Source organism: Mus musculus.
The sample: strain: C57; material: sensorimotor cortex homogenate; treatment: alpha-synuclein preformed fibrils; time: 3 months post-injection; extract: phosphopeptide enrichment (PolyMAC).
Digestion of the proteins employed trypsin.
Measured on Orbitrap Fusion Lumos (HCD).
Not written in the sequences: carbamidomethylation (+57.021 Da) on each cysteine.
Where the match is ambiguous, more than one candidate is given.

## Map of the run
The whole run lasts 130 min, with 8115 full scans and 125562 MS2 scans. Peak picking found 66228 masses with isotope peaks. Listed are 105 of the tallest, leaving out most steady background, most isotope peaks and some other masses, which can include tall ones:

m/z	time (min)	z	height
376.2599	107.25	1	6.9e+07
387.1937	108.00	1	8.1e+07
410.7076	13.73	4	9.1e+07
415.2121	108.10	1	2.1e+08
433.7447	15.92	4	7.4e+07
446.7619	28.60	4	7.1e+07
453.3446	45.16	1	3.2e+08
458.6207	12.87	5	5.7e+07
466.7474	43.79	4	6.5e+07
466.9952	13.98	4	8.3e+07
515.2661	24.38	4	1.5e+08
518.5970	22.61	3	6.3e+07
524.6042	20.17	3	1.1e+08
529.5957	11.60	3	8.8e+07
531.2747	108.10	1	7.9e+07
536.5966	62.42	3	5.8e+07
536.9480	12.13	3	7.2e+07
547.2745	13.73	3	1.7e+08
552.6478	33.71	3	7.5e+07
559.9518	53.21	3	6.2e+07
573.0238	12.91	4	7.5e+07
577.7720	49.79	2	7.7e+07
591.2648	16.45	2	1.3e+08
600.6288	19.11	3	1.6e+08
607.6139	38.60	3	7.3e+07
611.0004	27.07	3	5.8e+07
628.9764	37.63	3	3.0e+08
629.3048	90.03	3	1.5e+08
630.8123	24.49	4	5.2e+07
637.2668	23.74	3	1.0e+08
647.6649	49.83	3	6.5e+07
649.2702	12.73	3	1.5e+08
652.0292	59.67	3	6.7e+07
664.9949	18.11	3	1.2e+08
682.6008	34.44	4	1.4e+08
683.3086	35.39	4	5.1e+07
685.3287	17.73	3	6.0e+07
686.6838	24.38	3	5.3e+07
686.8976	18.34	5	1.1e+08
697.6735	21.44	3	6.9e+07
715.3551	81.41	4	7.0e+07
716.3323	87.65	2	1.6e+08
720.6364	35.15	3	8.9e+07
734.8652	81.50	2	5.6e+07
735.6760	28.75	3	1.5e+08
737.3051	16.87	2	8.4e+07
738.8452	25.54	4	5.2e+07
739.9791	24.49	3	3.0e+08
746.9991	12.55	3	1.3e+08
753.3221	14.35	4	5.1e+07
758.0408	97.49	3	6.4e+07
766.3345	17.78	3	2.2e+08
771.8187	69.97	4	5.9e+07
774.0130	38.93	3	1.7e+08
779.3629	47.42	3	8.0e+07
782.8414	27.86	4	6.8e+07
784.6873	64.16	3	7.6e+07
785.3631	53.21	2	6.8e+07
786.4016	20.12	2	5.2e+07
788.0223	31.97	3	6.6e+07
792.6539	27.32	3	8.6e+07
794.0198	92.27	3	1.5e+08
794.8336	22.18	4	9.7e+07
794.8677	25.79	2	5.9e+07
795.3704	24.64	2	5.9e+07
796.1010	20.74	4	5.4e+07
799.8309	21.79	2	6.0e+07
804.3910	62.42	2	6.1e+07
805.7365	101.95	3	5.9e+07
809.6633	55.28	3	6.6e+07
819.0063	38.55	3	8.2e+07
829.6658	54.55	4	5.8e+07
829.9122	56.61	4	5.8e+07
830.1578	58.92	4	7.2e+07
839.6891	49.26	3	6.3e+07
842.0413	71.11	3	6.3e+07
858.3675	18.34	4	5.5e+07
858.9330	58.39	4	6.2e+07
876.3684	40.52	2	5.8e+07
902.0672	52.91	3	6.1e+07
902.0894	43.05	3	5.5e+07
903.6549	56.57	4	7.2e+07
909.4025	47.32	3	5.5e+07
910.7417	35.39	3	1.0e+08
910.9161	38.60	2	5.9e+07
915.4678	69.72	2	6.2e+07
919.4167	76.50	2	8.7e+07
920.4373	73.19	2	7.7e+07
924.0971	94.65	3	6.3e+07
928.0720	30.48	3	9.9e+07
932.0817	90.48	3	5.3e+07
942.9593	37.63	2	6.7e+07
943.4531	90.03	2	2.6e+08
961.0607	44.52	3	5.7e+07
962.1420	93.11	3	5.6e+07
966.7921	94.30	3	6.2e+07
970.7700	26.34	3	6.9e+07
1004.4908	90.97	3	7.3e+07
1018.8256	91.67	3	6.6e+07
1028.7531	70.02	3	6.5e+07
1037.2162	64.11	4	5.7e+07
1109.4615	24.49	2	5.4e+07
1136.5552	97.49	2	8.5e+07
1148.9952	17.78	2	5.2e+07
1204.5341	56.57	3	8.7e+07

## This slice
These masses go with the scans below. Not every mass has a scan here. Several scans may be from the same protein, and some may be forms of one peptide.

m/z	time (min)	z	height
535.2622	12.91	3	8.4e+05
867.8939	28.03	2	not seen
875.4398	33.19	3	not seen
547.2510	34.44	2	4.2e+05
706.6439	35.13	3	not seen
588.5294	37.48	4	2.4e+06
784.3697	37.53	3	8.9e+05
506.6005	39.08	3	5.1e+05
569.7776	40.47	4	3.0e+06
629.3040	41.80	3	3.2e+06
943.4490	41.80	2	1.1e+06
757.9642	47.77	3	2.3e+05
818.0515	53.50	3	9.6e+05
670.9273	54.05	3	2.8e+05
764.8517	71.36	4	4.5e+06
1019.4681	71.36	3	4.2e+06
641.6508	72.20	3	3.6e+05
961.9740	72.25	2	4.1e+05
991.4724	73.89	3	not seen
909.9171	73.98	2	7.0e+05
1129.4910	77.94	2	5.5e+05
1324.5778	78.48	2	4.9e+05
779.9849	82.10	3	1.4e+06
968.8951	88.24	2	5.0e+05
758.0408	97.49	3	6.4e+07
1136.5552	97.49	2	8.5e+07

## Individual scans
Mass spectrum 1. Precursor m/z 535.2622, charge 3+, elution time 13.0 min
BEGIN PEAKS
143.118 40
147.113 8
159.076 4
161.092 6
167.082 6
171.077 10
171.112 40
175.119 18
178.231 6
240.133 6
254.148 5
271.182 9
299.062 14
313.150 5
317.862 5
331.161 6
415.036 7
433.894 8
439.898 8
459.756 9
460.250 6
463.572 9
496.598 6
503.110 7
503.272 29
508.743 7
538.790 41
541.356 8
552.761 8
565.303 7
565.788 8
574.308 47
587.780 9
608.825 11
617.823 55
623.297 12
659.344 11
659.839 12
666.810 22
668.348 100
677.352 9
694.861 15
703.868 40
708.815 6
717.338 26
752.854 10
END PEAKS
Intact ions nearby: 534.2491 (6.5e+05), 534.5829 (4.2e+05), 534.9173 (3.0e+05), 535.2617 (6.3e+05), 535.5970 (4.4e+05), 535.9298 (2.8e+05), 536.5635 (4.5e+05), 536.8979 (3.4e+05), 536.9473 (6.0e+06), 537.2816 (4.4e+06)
Candidate: VATSAASGGHGS[+79.9663]PLRR (0.98)
From: MAP7 domain-containing protein 2 (Map7d2, A2AG50)
What each peak is: 143.118 (a2); 159.076 (internal SA); 171.112 (b2); 175.119 (y1); 254.148 (b3-H2O); 271.182 (y4++); 331.161 (internal ATSA); 459.756 (y9-H3PO4++); 503.272 (y10-H3PO4++); 508.743 (y9++); 538.790 (y11-H3PO4++); 541.356 (y4); 574.308 (y12-H3PO4++); 587.780 (y11++); 617.823 (y13-H3PO4++); 623.297 (y12++); 666.810 (y13++); 668.348 (y14-H3PO4++); 703.868 (y15-H3PO4++); 717.338 (y14++); 752.854 (y15++)

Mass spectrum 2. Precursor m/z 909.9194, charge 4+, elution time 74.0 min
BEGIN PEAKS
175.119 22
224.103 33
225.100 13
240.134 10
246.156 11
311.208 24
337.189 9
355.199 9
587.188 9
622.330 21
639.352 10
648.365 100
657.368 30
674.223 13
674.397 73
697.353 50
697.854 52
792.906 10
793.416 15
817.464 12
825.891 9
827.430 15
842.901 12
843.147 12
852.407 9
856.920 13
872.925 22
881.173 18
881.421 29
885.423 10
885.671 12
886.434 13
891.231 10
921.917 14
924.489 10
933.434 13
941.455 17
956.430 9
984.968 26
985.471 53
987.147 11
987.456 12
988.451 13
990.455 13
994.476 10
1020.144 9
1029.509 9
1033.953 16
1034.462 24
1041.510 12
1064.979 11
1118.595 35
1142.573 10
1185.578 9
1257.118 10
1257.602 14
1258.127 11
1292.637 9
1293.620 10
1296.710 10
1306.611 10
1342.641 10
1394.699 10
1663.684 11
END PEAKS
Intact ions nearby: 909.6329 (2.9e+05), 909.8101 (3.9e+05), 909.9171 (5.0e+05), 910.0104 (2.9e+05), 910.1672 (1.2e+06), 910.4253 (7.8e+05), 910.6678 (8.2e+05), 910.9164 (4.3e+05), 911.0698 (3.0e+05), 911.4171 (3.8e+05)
Candidate: ATS[+79.9663]LKSSEAAGSSSLISHCSSDPADRLS[+79.9663]PFLAAR (0.35); or AT[+79.9663]SLKSSEAAGSSSLISHCSSDPADRLS[+79.9663]PFLAAR (0.20); or ATSLKSS[+79.9663]EAAGSSSLISHCSSDPADRLS[+79.9663]PFLAAR (0.20); or ATSLKS[+79.9663]SEAAGSSSLISHCSSDPADRLS[+79.9663]PFLAAR (0.15); or something unlisted (0.10)
From: TBC1 domain family member 24 (Tbc1d24, Q3UUG6)
What each peak is (first sequence): 175.119 (y1); 225.100 (internal SH); 246.156 (y2); 355.199 (b4-H3PO4); 648.365 (y12-H3PO4++); 657.368 (b7-H3PO4); 674.397 (y6); 697.353 (y12++); 697.854 (y12++ 13C); 792.906 (y15-H3PO4++); 872.925 (y16-H3PO4++); 885.423 (p-H3PO4++++); 885.671 (p-H3PO4++++ 13C); 921.917 (y16++); 941.455 (y17-H3PO4++); 984.968 (y18-H3PO4++); 985.471 (y18-H3PO4++ 13C); 990.455 (y17++); 1033.953 (y18++); 1034.462 (y18++ 13C); 1041.510 (y19-H3PO4++); 1064.979 (b21++); 1257.118 (y24-H3PO4++); 1292.637 (y25-H3PO4++)

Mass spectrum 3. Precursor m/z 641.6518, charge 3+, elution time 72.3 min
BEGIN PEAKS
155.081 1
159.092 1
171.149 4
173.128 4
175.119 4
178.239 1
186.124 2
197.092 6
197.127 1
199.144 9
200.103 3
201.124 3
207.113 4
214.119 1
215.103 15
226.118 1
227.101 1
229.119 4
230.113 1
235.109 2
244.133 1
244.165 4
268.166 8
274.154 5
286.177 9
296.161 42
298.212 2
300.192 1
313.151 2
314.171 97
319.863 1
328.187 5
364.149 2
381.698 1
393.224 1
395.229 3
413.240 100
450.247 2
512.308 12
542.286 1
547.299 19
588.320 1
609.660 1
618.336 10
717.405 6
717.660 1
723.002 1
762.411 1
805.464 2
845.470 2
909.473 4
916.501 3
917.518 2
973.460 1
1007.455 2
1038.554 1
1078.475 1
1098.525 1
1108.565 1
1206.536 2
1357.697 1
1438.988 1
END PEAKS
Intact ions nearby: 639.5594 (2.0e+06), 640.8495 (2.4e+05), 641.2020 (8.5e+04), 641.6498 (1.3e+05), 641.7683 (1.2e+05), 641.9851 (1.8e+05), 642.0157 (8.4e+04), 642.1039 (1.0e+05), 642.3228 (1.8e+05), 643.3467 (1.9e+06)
Candidate: AASTLGS[+79.9663]PLEAQVAPGFAR (0.90); or AAST[+79.9663]LGSPLEAQVAPGFAR (0.10)
From: Brain-enriched guanylate kinase-associated protein (Begain, Q68EF6)
What each peak is (first sequence): 175.119 (y1); 230.113 (b3); 274.154 (y5++); 313.151 (b4-H2O); 393.224 (y3); 450.247 (y4); 547.299 (y5); 618.336 (y6); 717.405 (y7); 845.470 (y8); 909.473 (b10-H3PO4); 916.501 (y9); 1078.475 (b11); 1108.565 (b12-H3PO4); 1206.536 (b12)

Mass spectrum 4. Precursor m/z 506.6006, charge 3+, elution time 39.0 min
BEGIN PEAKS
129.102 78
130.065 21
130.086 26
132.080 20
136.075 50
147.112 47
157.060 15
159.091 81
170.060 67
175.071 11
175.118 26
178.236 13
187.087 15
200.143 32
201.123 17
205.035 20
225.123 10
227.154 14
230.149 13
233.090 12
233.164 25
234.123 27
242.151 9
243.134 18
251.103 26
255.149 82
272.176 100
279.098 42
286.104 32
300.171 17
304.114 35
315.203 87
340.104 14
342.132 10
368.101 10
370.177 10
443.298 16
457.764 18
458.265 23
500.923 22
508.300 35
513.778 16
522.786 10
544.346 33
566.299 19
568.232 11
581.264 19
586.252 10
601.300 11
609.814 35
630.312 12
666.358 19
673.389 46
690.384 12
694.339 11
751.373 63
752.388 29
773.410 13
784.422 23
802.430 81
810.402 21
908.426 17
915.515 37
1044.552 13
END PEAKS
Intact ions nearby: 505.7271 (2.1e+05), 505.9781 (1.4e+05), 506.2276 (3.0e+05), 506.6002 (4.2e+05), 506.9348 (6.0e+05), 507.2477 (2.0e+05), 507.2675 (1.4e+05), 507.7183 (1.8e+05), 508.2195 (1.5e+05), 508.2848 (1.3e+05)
Candidate: WLSSEIEETKPAK (0.99)
From: NADH dehydrogenase [ubiquinone] 1 alpha subcomplex subunit 9, mitochondrial (Ndufa9, Q9DC69)
What each peak is: 129.102 (y1-H2O); 130.086 (y1-NH3); 147.112 (y1); 157.060 (internal SS-H2O); 159.091 (imm(W)); 175.071 (internal SS); 201.123 (y2-NH3); 225.123 (internal EI-H2O); 230.149 (internal TK); 243.134 (internal EI); 272.176 (a2); 286.104 (internal SSE-H2O); 300.171 (b2); 304.114 (internal SSE); 315.203 (y3); 443.298 (y4); 458.265 (y8++); 500.923 (p-NH3+++); 513.778 (y9-H2O++); 522.786 (y9++); 544.346 (y5); 566.299 (y10++); 601.300 (y11-NH3++); 609.814 (y11++); 666.358 (y12++); 673.389 (y6); 784.422 (y7-H2O); 802.430 (y7); 915.515 (y8); 1044.552 (y9)

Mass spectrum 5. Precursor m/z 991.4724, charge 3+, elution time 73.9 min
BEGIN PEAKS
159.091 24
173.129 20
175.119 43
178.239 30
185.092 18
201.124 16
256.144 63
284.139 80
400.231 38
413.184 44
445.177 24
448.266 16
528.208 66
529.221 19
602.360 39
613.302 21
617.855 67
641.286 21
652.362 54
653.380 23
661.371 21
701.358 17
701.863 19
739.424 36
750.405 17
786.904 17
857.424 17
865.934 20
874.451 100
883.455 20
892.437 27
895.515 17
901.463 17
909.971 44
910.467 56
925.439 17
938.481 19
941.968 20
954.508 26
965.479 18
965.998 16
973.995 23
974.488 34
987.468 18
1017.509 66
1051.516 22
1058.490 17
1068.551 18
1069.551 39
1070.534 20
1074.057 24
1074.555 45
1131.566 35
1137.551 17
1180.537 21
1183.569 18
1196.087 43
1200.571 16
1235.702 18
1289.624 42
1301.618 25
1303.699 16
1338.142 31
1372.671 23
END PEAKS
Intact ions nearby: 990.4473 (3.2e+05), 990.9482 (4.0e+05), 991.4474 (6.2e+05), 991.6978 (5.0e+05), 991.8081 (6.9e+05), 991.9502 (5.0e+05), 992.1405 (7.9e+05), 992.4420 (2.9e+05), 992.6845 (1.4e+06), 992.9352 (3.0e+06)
Candidate: LSPWEDLSQAPTMDS[+79.9663]PLEKNPRPAGR (0.95)
From: Phospholipid phosphatase-related protein type 2 (Plppr2, Q8VCY8)
What each peak is: 159.091 (imm(W)); 173.129 (a2); 175.119 (y1); 185.092 (internal SP); 201.124 (b2); 256.144 (internal PW-CO); 284.139 (internal PW); 400.231 (y4); 413.184 (internal PWE); 445.177 (internal PTMD); 448.266 (y8++); 528.208 (internal PWED); 613.302 (b5); 617.855 (y11++); 652.362 (y12-H3PO4++); 653.380 (y6); 701.358 (y12++); 701.863 (y12++ 13C); 750.405 (y7-NH3); 874.451 (y16-H3PO4++); 895.515 (y8); 909.971 (y17-H3PO4++); 910.467 (y17-H3PO4++ 13C); 973.995 (y18-H3PO4++); 974.488 (y18-H3PO4++ 13C); 1017.509 (y19-H3PO4++); 1074.057 (y20-H3PO4++); 1074.555 (y20-H3PO4++ 13C); 1131.566 (y21-H3PO4++); 1180.537 (y21++); 1196.087 (y22-H3PO4++); 1303.699 (y12-H3PO4); 1338.142 (y23++)

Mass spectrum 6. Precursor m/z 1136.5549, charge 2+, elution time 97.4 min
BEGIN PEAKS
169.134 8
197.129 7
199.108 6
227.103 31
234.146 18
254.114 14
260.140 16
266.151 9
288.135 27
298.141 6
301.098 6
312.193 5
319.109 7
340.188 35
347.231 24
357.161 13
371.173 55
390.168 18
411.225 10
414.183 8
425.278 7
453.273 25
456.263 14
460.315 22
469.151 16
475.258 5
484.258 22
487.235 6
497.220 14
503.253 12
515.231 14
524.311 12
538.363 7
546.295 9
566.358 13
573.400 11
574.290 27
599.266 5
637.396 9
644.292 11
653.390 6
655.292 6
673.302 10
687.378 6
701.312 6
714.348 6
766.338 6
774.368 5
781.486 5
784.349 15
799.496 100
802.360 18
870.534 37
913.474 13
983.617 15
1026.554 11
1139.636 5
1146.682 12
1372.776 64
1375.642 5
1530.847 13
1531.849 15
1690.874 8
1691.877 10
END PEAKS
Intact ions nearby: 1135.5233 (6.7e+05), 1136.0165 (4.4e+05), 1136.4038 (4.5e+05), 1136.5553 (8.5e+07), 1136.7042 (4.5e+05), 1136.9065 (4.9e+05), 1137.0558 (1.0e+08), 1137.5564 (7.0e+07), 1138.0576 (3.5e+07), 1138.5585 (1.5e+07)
Candidate: TWT[+79.9663]LCGTPEYLAPEIILSK (0.95)
From: cAMP-dependent protein kinase catalytic subunit alpha (Prkaca, P05132) (or a close relative)
What each peak is: 199.108 (internal TP); 227.103 (internal PE); 234.146 (y2); 260.140 (a2); 288.135 (b2); 298.141 (internal APE); 301.098 (internal CGT-H2O); 319.109 (internal CGT); 340.188 (internal PEI); 347.231 (y3); 371.173 (b3-H3PO4); 390.168 (internal PEY); 411.225 (internal LAPE); 453.273 (internal PEII); 460.315 (y4); 469.151 (b3); 484.258 (b4-H3PO4); 503.253 (internal PEYL); 566.358 (internal PEIIL); 573.400 (y5); 574.290 (internal PEYLA); 644.292 (b5-H3PO4); 653.390 (internal PEIILS); 701.312 (b6-H3PO4); 781.486 (y7-H2O); 799.496 (y7); 802.360 (b7-H3PO4); 870.534 (y8); 983.617 (y9); 1146.682 (y10); 1372.776 (y12); 1375.642 (b12-H3PO4); 1530.847 (y14); 1531.849 (y14 13C); 1690.874 (y15); 1691.877 (y15 13C)

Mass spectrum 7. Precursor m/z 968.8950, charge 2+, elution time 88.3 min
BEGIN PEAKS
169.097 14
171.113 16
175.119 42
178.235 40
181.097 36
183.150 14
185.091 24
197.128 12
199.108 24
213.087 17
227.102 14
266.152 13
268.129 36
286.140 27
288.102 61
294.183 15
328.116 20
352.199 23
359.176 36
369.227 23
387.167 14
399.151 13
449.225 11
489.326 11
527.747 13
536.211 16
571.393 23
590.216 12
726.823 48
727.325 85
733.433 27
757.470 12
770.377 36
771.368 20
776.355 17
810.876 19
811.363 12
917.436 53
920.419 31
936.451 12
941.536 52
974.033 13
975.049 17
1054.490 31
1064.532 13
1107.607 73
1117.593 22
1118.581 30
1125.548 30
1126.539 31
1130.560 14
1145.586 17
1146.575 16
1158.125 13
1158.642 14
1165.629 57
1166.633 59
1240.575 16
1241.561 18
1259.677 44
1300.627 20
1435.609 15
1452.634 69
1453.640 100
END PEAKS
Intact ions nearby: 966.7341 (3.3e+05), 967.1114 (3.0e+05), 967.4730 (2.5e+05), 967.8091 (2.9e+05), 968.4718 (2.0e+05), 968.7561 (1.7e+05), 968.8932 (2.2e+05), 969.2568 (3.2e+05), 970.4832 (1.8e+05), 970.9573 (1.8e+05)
Candidate: S[+79.9663]MSVPDDAHFSMMVFR (0.50); or SMS[+79.9663]VPDDAHFSMMVFR (0.50)
From: SH3 and multiple ankyrin repeat domains protein 1 (Shank1, D3YZU1)
What each peak is (first sequence): 175.119 (y1); 288.102 (b3-H3PO4); 328.116 (internal PDD); 387.167 (b4-H3PO4); 399.151 (internal PDDA); 527.747 (y8++); 536.211 (internal PDDAH); 726.823 (y12++); 770.377 (y6); 776.355 (y13++); 810.876 (y14-H2O++); 811.363 (y14-NH3++); 917.436 (y7); 1054.490 (y8); 1125.548 (y9); 1240.575 (y10); 1435.609 (y12-NH3); 1452.634 (y12); 1453.640 (y12 13C)

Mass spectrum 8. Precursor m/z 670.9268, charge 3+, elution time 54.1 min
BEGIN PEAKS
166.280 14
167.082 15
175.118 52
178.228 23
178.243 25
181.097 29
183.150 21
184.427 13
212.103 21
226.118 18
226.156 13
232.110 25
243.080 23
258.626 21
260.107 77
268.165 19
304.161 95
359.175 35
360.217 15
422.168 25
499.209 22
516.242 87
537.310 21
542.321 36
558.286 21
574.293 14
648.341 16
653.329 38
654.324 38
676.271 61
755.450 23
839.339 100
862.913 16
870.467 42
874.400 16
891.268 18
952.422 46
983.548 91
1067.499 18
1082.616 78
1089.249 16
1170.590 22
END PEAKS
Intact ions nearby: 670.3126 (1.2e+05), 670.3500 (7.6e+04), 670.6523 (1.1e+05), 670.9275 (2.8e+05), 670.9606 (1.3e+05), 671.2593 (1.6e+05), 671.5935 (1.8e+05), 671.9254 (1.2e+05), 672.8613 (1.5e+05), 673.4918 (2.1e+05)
Candidate: GDIY[+79.9663]CSDPALYCPDER (0.50); or GDIYCS[+79.9663]DPALYCPDER (0.40)
From: Brain-enriched guanylate kinase-associated protein (Begain, Q68EF6)
What each peak is (first sequence): 175.118 (y1); 258.626 (y4++); 304.161 (y2); 499.209 (y4-NH3); 516.242 (y4); 676.271 (y5); 839.339 (y6); 891.268 (b7); 952.422 (y7)
Probably co-isolated: VCVLDVNPQAVK/2 at m/z 671.37, with 260.107 (b2); 359.175 (b3); 870.467 (y8); 983.548 (y9); 1082.616 (y10)

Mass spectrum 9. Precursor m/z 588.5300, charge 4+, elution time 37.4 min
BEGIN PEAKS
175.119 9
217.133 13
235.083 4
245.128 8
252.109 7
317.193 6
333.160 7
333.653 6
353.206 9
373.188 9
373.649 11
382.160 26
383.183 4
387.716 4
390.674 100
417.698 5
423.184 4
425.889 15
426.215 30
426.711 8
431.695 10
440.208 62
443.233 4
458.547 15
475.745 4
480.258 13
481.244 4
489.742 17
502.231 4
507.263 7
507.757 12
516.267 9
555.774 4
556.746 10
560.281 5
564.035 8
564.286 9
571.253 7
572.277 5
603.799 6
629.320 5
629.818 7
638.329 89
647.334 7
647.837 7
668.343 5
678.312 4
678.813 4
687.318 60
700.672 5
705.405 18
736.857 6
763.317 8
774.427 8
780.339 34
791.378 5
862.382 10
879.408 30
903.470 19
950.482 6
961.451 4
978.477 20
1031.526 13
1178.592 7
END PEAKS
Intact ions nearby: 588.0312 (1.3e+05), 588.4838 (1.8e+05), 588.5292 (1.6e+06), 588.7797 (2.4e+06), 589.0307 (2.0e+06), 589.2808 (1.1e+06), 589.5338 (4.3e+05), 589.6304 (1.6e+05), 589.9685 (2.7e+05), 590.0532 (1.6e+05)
Candidate: NHREQDVVPFQES[+79.9663]PKYAAR (0.99)
From: SH3 and multiple ankyrin repeat domains protein 1 (Shank1, D3YZU1)
What each peak is: 175.119 (y1); 217.133 (internal PF-CO); 235.083 (b2-NH3); 245.128 (internal PF); 252.109 (b2); 317.193 (y3); 333.160 (b5++); 353.206 (y6++); 373.188 (internal PFQ); 382.160 (b6-NH3++); 387.716 (y7-H3PO4++); 390.674 (b6++); 431.695 (b7-NH3++); 440.208 (b7++); 458.547 (y11+++); 480.258 (y4); 489.742 (b8++); 502.231 (internal PFQE); 516.267 (y9-H3PO4++); 556.746 (y9-NH3++); 564.035 (p-H3PO4++++); 564.286 (p-H3PO4++++ 13C); 638.329 (y11-H3PO4++); 678.312 (y11-H2O++); 678.813 (y11-H2O++ 13C); 687.318 (y11++); 700.672 (y17+++); 705.405 (y6); 736.857 (y12++); 763.317 (b6-NH3); 774.427 (y7-H3PO4); 780.339 (b6); 862.382 (b7-NH3); 879.408 (b7); 903.470 (y8-H3PO4); 950.482 (a8); 961.451 (b8-NH3); 978.477 (b8); 1031.526 (y9-H3PO4); 1178.592 (y10-H3PO4)

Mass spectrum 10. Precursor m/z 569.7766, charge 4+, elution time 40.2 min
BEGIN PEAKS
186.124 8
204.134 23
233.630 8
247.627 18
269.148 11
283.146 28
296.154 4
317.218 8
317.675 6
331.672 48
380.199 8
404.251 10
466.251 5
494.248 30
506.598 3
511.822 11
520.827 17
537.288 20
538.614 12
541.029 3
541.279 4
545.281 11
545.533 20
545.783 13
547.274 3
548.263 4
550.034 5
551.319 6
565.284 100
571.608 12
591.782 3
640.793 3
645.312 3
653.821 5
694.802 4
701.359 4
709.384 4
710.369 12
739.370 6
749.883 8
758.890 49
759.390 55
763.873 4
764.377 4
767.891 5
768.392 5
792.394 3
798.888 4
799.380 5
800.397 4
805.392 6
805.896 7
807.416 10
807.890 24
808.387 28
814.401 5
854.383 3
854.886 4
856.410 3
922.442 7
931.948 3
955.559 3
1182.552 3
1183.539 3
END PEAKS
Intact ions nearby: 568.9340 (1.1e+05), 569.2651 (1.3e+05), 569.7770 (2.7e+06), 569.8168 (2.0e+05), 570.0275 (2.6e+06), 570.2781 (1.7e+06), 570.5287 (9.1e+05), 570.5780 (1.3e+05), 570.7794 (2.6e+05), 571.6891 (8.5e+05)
Candidate: HRAEAPPLQREDS[+79.9663]GTFSLGK (0.95)
From: Interferon-inducible double-stranded RNA-dependent protein kinase activator A (Prkra, Q9WTX2)
What each peak is: 186.124 (y2-H2O); 204.134 (y2); 247.627 (b4++); 283.146 (b5++); 317.218 (y3); 331.672 (b6++); 380.199 (b7++); 404.251 (y4); 466.251 (a4); 494.248 (b4); 537.288 (a5); 545.281 (p-H3PO4++++); 545.533 (p-H3PO4++++ 13C); 545.783 (p-H3PO4++++ 13C2); 547.274 (b5-H2O); 548.263 (b5-NH3); 551.319 (y5); 565.284 (b5); 645.312 (b6-NH3); 653.821 (y12-H3PO4++); 709.384 (y7); 710.369 (y13-H3PO4++); 739.370 (internal PLQRED); 758.890 (y14-H3PO4++); 759.390 (b7); 763.873 (b14-H3PO4++); 764.377 (b14-H3PO4++ 13C); 807.416 (y15-H3PO4++); 814.401 (b15-H3PO4++); 854.383 (b15-H2O++); 854.886 (b15-H2O++ 13C); 856.410 (y15++)

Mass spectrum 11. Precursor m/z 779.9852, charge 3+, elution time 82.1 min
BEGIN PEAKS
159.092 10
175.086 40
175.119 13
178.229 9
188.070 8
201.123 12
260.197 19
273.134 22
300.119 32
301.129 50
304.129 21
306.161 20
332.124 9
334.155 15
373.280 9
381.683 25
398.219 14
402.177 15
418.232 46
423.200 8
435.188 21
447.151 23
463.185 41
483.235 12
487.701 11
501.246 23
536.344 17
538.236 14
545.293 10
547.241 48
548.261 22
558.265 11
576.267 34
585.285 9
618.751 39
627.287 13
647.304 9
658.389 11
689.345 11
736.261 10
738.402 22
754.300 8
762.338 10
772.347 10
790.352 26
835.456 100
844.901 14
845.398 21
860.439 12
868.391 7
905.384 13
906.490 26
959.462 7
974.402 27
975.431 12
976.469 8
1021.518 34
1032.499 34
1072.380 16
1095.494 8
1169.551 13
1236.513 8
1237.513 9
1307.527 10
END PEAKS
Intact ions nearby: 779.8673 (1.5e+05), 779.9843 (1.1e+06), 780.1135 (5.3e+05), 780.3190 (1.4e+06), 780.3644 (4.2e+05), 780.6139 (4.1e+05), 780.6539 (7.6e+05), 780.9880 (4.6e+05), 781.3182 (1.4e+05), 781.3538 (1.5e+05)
Candidate: HYTVGS[+79.9663]YDS[+79.9663]FDAPSDYIIK (0.98)
From: a variant or close relative of SH3 and multiple ankyrin repeat domains protein 1 (Shank1, D3YZU1)
What each peak is: 260.197 (y2); 273.134 (a2); 300.119 (internal PSD); 301.129 (b2); 373.280 (y3); 402.177 (b3); 418.232 (y7++); 463.185 (internal PSDY); 483.235 (b4-H2O); 501.246 (b4); 536.344 (y4); 558.265 (b5); 576.267 (internal PSDYI); 627.287 (b6-H3PO4); 689.345 (internal PSDYII); 738.402 (y6); 790.352 (b7-H3PO4); 835.456 (y7); 905.384 (b8-H3PO4); 906.490 (y8); 1021.518 (y9); 1072.380 (b9-H3PO4)

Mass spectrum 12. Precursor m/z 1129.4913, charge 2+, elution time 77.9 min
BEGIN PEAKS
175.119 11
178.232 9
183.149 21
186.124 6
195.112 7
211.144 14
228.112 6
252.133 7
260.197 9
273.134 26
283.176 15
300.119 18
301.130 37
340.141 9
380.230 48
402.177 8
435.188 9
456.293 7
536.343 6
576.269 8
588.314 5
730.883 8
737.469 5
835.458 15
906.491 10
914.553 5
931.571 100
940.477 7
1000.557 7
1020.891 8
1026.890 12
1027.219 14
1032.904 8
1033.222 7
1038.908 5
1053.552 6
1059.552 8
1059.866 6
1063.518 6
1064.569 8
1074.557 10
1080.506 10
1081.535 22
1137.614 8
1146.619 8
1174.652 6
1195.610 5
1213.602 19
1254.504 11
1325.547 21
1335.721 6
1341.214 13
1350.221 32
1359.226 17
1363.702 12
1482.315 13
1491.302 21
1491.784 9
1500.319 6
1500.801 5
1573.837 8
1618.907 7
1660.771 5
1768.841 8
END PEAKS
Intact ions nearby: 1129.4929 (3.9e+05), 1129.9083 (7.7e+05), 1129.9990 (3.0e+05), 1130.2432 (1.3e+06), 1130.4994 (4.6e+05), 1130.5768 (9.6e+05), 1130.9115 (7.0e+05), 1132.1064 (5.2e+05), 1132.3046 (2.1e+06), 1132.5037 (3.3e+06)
Candidate: HYTVGS[+79.9663]YDSFDAPSDYIIK (0.50); or HYTVGSYDS[+79.9663]FDAPSDYIIK (0.35); or something unlisted (0.15)
From: a variant or close relative of SH3 and multiple ankyrin repeat domains protein 1 (Shank1, D3YZU1)
What each peak is (first sequence): 260.197 (y2); 273.134 (a2); 301.130 (b2); 402.177 (b3); 536.343 (y4); 835.458 (y7); 906.491 (y8); 1080.506 (p-H3PO4++); 1254.504 (b11-H3PO4); 1325.547 (b12-H3PO4)

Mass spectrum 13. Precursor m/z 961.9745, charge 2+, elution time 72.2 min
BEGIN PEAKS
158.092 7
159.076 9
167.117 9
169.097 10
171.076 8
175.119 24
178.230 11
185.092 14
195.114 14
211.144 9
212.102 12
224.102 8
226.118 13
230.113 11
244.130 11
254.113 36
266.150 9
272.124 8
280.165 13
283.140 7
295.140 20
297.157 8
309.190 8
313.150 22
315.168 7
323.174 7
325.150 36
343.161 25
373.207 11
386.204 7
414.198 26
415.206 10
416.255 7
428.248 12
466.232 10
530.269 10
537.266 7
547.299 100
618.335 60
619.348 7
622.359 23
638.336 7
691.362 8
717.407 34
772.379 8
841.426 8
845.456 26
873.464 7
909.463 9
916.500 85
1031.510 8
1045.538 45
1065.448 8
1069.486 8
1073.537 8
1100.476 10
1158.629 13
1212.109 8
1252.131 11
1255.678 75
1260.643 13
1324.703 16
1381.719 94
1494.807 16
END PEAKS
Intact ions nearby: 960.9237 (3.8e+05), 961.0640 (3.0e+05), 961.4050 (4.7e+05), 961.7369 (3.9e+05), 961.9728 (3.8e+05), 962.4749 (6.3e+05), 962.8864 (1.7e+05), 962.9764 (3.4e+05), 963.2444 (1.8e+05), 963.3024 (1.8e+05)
The same neutral mass as scan 3, in a different charge state and at about the same time. The peaks in common include that scan's b3, y1, y5, y6, y7, y8 and y9.
Candidate: AASTLGS[+79.9663]PLEAQVAPGFAR (0.99)
From: Brain-enriched guanylate kinase-associated protein (Begain, Q68EF6)
What each peak is: 158.092 (y1-NH3); 159.076 (internal AS); 169.097 (internal AP); 175.119 (y1); 211.144 (internal PL); 212.102 (b3-H2O); 226.118 (internal APG); 230.113 (b3); 313.150 (b4-H2O); 373.207 (internal ASTL); 530.269 (y5-NH3); 547.299 (y5); 618.335 (y6); 691.362 (y14-H3PO4++); 717.407 (y7); 845.456 (y8); 909.463 (b10-H3PO4); 916.500 (y9); 1045.538 (y10); 1158.629 (y11); 1255.678 (y12); 1324.703 (y13-H3PO4); 1381.719 (y14-H3PO4); 1494.807 (y15-H3PO4)

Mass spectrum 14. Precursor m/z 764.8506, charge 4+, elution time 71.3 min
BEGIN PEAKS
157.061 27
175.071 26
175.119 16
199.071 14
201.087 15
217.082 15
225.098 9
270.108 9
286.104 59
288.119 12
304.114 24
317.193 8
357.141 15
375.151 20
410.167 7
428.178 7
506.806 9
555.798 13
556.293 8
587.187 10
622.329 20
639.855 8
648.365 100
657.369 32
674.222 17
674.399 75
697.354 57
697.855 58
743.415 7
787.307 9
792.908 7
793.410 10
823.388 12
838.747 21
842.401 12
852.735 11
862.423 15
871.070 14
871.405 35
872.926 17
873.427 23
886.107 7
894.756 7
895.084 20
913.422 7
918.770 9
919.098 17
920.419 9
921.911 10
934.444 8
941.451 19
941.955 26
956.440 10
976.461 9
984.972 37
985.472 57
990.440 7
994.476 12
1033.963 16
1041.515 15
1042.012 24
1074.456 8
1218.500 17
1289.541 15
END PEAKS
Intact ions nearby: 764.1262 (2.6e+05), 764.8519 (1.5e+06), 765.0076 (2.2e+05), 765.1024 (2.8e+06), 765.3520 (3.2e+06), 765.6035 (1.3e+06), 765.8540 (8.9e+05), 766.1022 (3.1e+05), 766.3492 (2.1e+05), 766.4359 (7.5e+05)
Candidate: SSEAAGSSSLISHCSSDPADRLS[+79.9663]PFLAAR (0.99)
From: TBC1 domain family member 24 (Tbc1d24, Q3UUG6)
What each peak is: 157.061 (b2-H2O); 175.071 (b2); 175.119 (y1); 199.071 (internal SE-H2O); 201.087 (internal EA); 217.082 (internal SE); 225.098 (internal SH); 270.108 (internal SEA-H2O); 286.104 (b3-H2O); 288.119 (internal SEA); 304.114 (b3); 317.193 (y3); 357.141 (b4-H2O); 375.151 (b4); 428.178 (b5-H2O); 506.806 (y9-H3PO4++); 555.798 (y9++); 648.365 (y12-H3PO4++); 657.369 (y6-NH3); 674.399 (y6); 697.354 (y12++); 697.855 (y12++ 13C); 743.415 (y7-H3PO4); 792.908 (y15-H3PO4++); 793.410 (y15-H3PO4++ 13C); 823.388 (y7-H2O); 871.070 (y24+++); 871.405 (y24+++ 13C); 872.926 (y16-H3PO4++); 873.427 (y16-H3PO4++ 13C); 894.756 (y25+++); 895.084 (y25+++ 13C); 921.911 (y16++); 941.451 (y17-H3PO4++); 941.955 (y17-H3PO4++ 13C); 984.972 (y18-H3PO4++); 985.472 (y18-H3PO4++ 13C); 990.440 (y17++); 1033.963 (y18++); 1041.515 (y19-H3PO4++); 1042.012 (y19-H3PO4++ 13C)

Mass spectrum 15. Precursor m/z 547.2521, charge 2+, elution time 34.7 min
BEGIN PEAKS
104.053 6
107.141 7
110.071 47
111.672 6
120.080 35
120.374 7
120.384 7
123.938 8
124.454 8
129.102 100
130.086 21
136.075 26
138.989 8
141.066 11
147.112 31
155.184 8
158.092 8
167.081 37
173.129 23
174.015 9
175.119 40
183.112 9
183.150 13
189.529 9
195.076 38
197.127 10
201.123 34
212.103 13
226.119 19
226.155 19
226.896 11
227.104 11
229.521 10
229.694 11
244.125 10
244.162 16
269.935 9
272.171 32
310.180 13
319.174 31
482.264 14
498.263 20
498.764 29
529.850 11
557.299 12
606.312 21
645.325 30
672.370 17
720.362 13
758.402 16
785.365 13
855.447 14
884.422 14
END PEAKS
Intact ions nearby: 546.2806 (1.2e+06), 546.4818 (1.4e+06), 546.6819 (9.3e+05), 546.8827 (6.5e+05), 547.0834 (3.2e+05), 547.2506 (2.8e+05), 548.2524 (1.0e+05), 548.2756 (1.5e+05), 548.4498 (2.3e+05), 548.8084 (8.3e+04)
Candidate: AS[+79.9663]PLYATYK (0.95)
From: Brain-enriched guanylate kinase-associated protein (Begain, Q68EF6)
What each peak is: 129.102 (y1-H2O); 130.086 (y1-NH3); 136.075 (imm(Y)); 141.066 (b2-H3PO4); 147.112 (y1); 310.180 (y2); 482.264 (y4); 498.263 (p-H3PO4++); 645.325 (y5); 758.402 (y6); 855.447 (y7)

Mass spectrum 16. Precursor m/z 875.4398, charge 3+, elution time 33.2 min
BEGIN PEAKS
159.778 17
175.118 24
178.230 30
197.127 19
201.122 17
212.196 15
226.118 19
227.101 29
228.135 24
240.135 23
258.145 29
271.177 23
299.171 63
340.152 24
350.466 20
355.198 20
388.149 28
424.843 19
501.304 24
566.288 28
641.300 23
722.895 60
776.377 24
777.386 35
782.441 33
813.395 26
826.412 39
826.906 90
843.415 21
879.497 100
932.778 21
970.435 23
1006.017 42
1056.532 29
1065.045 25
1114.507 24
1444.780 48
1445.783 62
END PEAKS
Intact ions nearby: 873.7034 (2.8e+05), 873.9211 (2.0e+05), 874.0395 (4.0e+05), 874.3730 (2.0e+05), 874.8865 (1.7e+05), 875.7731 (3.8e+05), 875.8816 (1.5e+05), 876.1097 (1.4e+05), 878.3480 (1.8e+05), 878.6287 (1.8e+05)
Candidate: AAVGVTGNDITT[+79.9663]PPNKEPPPSPEKK (0.65); or AAVGVT[+79.9663]GNDITTPPNKEPPPSPEKK (0.15); or AAVGVTGNDIT[+79.9663]TPPNKEPPPSPEKK (0.05)
From: Microtubule-associated protein 4 (Map4, P27546)
What each peak is (first sequence): 228.135 (internal AVG); 240.135 (internal GVT-H2O); 258.145 (internal GVT); 271.177 (a4); 299.171 (b4); 355.198 (internal KEP); 388.149 (internal TGND); 501.304 (y4); 722.895 (y13++); 782.441 (y7); 813.395 (y14++); 879.497 (y8); 1065.045 (y20-H3PO4++); 1444.780 (y13); 1445.783 (y13 13C)

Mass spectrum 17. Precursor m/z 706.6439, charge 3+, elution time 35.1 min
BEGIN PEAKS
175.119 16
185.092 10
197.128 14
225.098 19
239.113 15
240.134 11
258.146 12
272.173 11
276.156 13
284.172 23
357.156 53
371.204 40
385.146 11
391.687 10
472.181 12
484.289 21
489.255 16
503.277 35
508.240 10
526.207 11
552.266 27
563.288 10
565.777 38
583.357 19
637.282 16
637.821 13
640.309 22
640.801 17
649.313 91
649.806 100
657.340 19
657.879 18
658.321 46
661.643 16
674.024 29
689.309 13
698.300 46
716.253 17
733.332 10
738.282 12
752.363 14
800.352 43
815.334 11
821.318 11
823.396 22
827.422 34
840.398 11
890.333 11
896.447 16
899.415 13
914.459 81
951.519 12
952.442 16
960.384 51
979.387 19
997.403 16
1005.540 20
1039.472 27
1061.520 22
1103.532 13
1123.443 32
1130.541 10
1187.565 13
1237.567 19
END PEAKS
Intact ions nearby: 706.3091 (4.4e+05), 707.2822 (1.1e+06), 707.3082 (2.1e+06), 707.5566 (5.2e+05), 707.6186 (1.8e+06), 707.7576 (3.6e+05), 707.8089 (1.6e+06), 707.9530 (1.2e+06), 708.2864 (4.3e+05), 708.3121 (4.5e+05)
Candidate: HTLHHSS[+79.9663]PTSEAEDFVSR as its M+1 isotope (0.60); or HTLHHS[+79.9663]SPTSEAEDFVSR as its M+1 isotope (0.30)
From: Netrin receptor UNC5A (Unc5a, Q8K1S4)
What each peak is (first sequence): 175.119 (y1); 239.113 (b2); 391.687 (b7-H3PO4++); 489.255 (b4); 752.363 (y6); 823.396 (y7); 952.442 (y8); 1039.472 (y9); 1237.567 (y11)

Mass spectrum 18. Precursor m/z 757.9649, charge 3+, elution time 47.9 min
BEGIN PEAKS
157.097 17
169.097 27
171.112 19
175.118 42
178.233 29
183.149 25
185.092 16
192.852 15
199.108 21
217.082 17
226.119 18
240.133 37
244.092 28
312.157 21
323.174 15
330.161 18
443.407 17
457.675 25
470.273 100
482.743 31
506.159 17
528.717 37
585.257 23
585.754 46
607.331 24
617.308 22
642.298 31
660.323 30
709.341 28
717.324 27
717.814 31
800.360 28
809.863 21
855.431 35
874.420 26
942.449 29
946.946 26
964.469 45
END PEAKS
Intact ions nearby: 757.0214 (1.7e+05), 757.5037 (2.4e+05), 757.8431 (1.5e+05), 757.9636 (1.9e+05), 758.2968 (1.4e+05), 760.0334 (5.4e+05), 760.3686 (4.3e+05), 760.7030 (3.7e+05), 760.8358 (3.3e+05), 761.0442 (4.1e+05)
Candidate: ESLEPS[+79.9663]SMEAS[+79.9663]PEMHPPTR (0.45); or ESLEPSS[+79.9663]MEAS[+79.9663]PEMHPPTR (0.30); or ESLEPS[+79.9663]S[+79.9663]MEASPEMHPPTR (0.10); or something unlisted (0.15)
From: Brain-enriched guanylate kinase-associated protein (Begain, Q68EF6)
What each peak is (first sequence): 175.118 (y1); 217.082 (b2); 312.157 (b3-H2O); 330.161 (b3); 470.273 (y4); 482.743 (y8++); 607.331 (y5); 964.469 (y8)

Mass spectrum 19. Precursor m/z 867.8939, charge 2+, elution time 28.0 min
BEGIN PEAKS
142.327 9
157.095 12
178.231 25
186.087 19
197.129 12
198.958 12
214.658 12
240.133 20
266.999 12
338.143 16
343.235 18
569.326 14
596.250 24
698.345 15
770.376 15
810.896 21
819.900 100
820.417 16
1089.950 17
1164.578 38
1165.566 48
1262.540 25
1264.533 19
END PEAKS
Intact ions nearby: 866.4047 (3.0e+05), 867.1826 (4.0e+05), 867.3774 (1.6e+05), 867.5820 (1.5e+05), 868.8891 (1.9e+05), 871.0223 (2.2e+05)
Candidate: GQSTVPPCTAS[+79.9663]PEPVK (0.80); or GQSTVPPCT[+79.9663]ASPEPVK (0.10)
From: Microtubule-associated protein 4 (Map4, P27546)
What each peak is (first sequence): 186.087 (b2); 343.235 (y3); 569.326 (y5); 1164.578 (y11-H3PO4); 1262.540 (y11)

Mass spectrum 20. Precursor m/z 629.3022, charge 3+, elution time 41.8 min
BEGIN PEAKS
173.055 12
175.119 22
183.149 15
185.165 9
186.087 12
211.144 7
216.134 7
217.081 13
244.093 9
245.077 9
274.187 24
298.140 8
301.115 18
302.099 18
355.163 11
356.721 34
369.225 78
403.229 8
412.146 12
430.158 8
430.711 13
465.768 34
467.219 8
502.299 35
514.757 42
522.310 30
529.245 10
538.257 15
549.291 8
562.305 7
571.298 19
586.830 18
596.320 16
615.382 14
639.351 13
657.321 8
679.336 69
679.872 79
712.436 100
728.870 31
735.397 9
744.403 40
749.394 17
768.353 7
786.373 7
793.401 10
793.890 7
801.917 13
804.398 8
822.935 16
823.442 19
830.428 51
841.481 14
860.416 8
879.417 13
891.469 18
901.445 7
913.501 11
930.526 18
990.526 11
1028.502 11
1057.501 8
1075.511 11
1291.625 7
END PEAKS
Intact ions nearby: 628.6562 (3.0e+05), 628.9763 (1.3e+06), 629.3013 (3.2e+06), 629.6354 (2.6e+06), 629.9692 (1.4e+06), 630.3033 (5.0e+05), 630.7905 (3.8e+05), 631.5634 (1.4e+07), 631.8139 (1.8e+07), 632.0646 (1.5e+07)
Candidate: GAGDEVSELPAPARS[+79.9663]PPR (0.99)
From: Voltage-dependent calcium channel beta subunit-associated regulatory protein (Cbarp, Q66L44)
What each peak is: 173.055 (internal GD); 175.119 (y1); 183.149 (internal LP-CO); 186.087 (b3); 211.144 (internal LP); 217.081 (internal SE); 244.093 (internal AGD); 245.077 (internal DE); 301.115 (b4); 302.099 (internal GDE); 369.225 (y3); 412.146 (b5-H2O); 430.158 (b5); 430.711 (y7++); 465.768 (y9-H3PO4++); 514.757 (y9++); 522.310 (y10-H3PO4++); 571.298 (y10++); 586.830 (y11-H3PO4++); 679.336 (y12++); 728.870 (y13++); 744.403 (y14-H3PO4++); 801.917 (y15-H3PO4++); 830.428 (y16-H3PO4++); 860.416 (y7); 879.417 (y16++); 930.526 (y9-H3PO4); 1028.502 (y9)

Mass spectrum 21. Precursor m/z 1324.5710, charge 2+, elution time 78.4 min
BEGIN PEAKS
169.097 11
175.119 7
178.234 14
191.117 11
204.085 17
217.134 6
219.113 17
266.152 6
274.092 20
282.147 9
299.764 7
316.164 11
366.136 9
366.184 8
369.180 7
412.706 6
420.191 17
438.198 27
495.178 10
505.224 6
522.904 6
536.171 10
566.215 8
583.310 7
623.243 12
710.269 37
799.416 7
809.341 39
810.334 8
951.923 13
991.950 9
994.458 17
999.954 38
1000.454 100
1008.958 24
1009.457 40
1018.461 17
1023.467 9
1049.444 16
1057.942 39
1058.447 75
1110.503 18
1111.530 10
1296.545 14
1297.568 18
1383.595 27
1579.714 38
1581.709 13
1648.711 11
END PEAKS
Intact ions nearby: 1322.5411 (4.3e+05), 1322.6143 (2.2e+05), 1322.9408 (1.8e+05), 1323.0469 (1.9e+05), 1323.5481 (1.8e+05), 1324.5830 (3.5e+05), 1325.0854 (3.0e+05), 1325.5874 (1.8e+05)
Candidate: AFFPAPPSSS[+79.9663]PVSGESTIVSGACCR (0.70); or AFFPAPPS[+79.9663]SSPVSGESTIVSGACCR (0.10); or AFFPAPPSS[+79.9663]SPVSGESTIVSGACCR (0.05)
From: Phospholipid phosphatase-related protein type 2 (Plppr2, Q8VCY8)
What each peak is (first sequence): 175.119 (y1); 191.117 (a2); 219.113 (b2); 266.152 (internal PAP); 282.147 (internal PPS); 316.164 (internal FPA); 366.184 (b3); 495.178 (y3); 536.171 (internal PPSSS[+79.9663]); 566.215 (y4); 623.243 (y5); 710.269 (y6); 809.341 (y7); 1008.958 (y20-H3PO4++); 1009.457 (y20-H3PO4++ 13C); 1023.467 (y9); 1049.444 (y20-NH3++); 1057.942 (y20++); 1058.447 (y20++ 13C); 1110.503 (y10); 1296.545 (y12); 1383.595 (y13); 1579.714 (y15); 1648.711 (y16-H3PO4)

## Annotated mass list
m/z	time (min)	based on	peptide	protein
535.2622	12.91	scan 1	VATSAASGGHGS[+79.9663]PLRR	Map7d2
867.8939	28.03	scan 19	GQSTVPPCTAS[+79.9663]PEPVK (site uncertain)	Map4
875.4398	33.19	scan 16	AAVGVTGNDITT[+79.9663]PPNKEPPPSPEKK (site uncertain)	Map4
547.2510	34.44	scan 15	AS[+79.9663]PLYATYK	Begain
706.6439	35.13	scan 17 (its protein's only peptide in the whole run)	HTLHHSS[+79.9663]PTSEAEDFVSR as its M+1 isotope (site uncertain)	Unc5a (rests on one peptide)
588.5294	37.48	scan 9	NHREQDVVPFQES[+79.9663]PKYAAR	Shank1
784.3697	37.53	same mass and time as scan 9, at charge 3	NHREQDVVPFQES[+79.9663]PKYAAR	Shank1
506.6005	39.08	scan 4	WLSSEIEETKPAK	Ndufa9
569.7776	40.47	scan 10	HRAEAPPLQREDS[+79.9663]GTFSLGK	Prkra
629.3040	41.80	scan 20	GAGDEVSELPAPARS[+79.9663]PPR	Cbarp
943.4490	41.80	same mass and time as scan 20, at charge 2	GAGDEVSELPAPARS[+79.9663]PPR	Cbarp
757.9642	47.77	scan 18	ESLEPS[+79.9663]SMEAS[+79.9663]PEMHPPTR (site uncertain)	Begain
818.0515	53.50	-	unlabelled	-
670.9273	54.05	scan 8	GDIY[+79.9663]CSDPALYCPDER (site uncertain)	Begain
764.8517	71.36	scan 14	SSEAAGSSSLISHCSSDPADRLS[+79.9663]PFLAAR	Tbc1d24
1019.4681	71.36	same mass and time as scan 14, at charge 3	SSEAAGSSSLISHCSSDPADRLS[+79.9663]PFLAAR	Tbc1d24
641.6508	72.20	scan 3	AASTLGS[+79.9663]PLEAQVAPGFAR (site uncertain)	Begain
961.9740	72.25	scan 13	AASTLGS[+79.9663]PLEAQVAPGFAR	Begain
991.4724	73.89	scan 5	LSPWEDLSQAPTMDS[+79.9663]PLEKNPRPAGR	Plppr2
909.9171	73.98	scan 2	ATS[+79.9663]LKSSEAAGSSSLISHCSSDPADRLS[+79.9663]PFLAAR (site uncertain)	Tbc1d24
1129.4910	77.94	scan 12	HYTVGS[+79.9663]YDSFDAPSDYIIK (site uncertain)	a variant or close relative of Shank1
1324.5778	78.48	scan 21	AFFPAPPSSS[+79.9663]PVSGESTIVSGACCR (site uncertain)	Plppr2
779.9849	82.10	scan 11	HYTVGS[+79.9663]YDS[+79.9663]FDAPSDYIIK	a variant or close relative of Shank1
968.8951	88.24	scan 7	S[+79.9663]MSVPDDAHFSMMVFR (site uncertain)	Shank1
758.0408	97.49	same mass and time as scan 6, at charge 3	TWT[+79.9663]LCGTPEYLAPEIILSK	Prkaca (or a close relative)
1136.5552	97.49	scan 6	TWT[+79.9663]LCGTPEYLAPEIILSK	Prkaca (or a close relative)

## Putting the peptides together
- Scans 2 and 14: 2 peptides of TBC1 domain family member 24 (Tbc1d24, Q3UUG6). These scans cover residues 455-488 of its 561 residues.
- Scans 3, 8, 13, 15 and 18: 4 peptides of Brain-enriched guanylate kinase-associated protein (Begain, Q68EF6). These scans cover residues 224-239, 351-369, 472-480 and 550-568 of its 600 residues.
- Scans 5 and 21: 2 peptides of Phospholipid phosphatase-related protein type 2 (Plppr2, Q8VCY8). These scans cover residues 94-118 and 298-323 of its 343 residues.
- Scans 7, 9, 11 and 12: 3 peptides of SH3 and multiple ankyrin repeat domains protein 1 (Shank1, D3YZU1) or of its close relatives.
- Scans 16 and 19: 2 peptides of Microtubule-associated protein 4 (Map4, P27546). These scans cover residues 588-603 and 647-671 of its 1125 residues.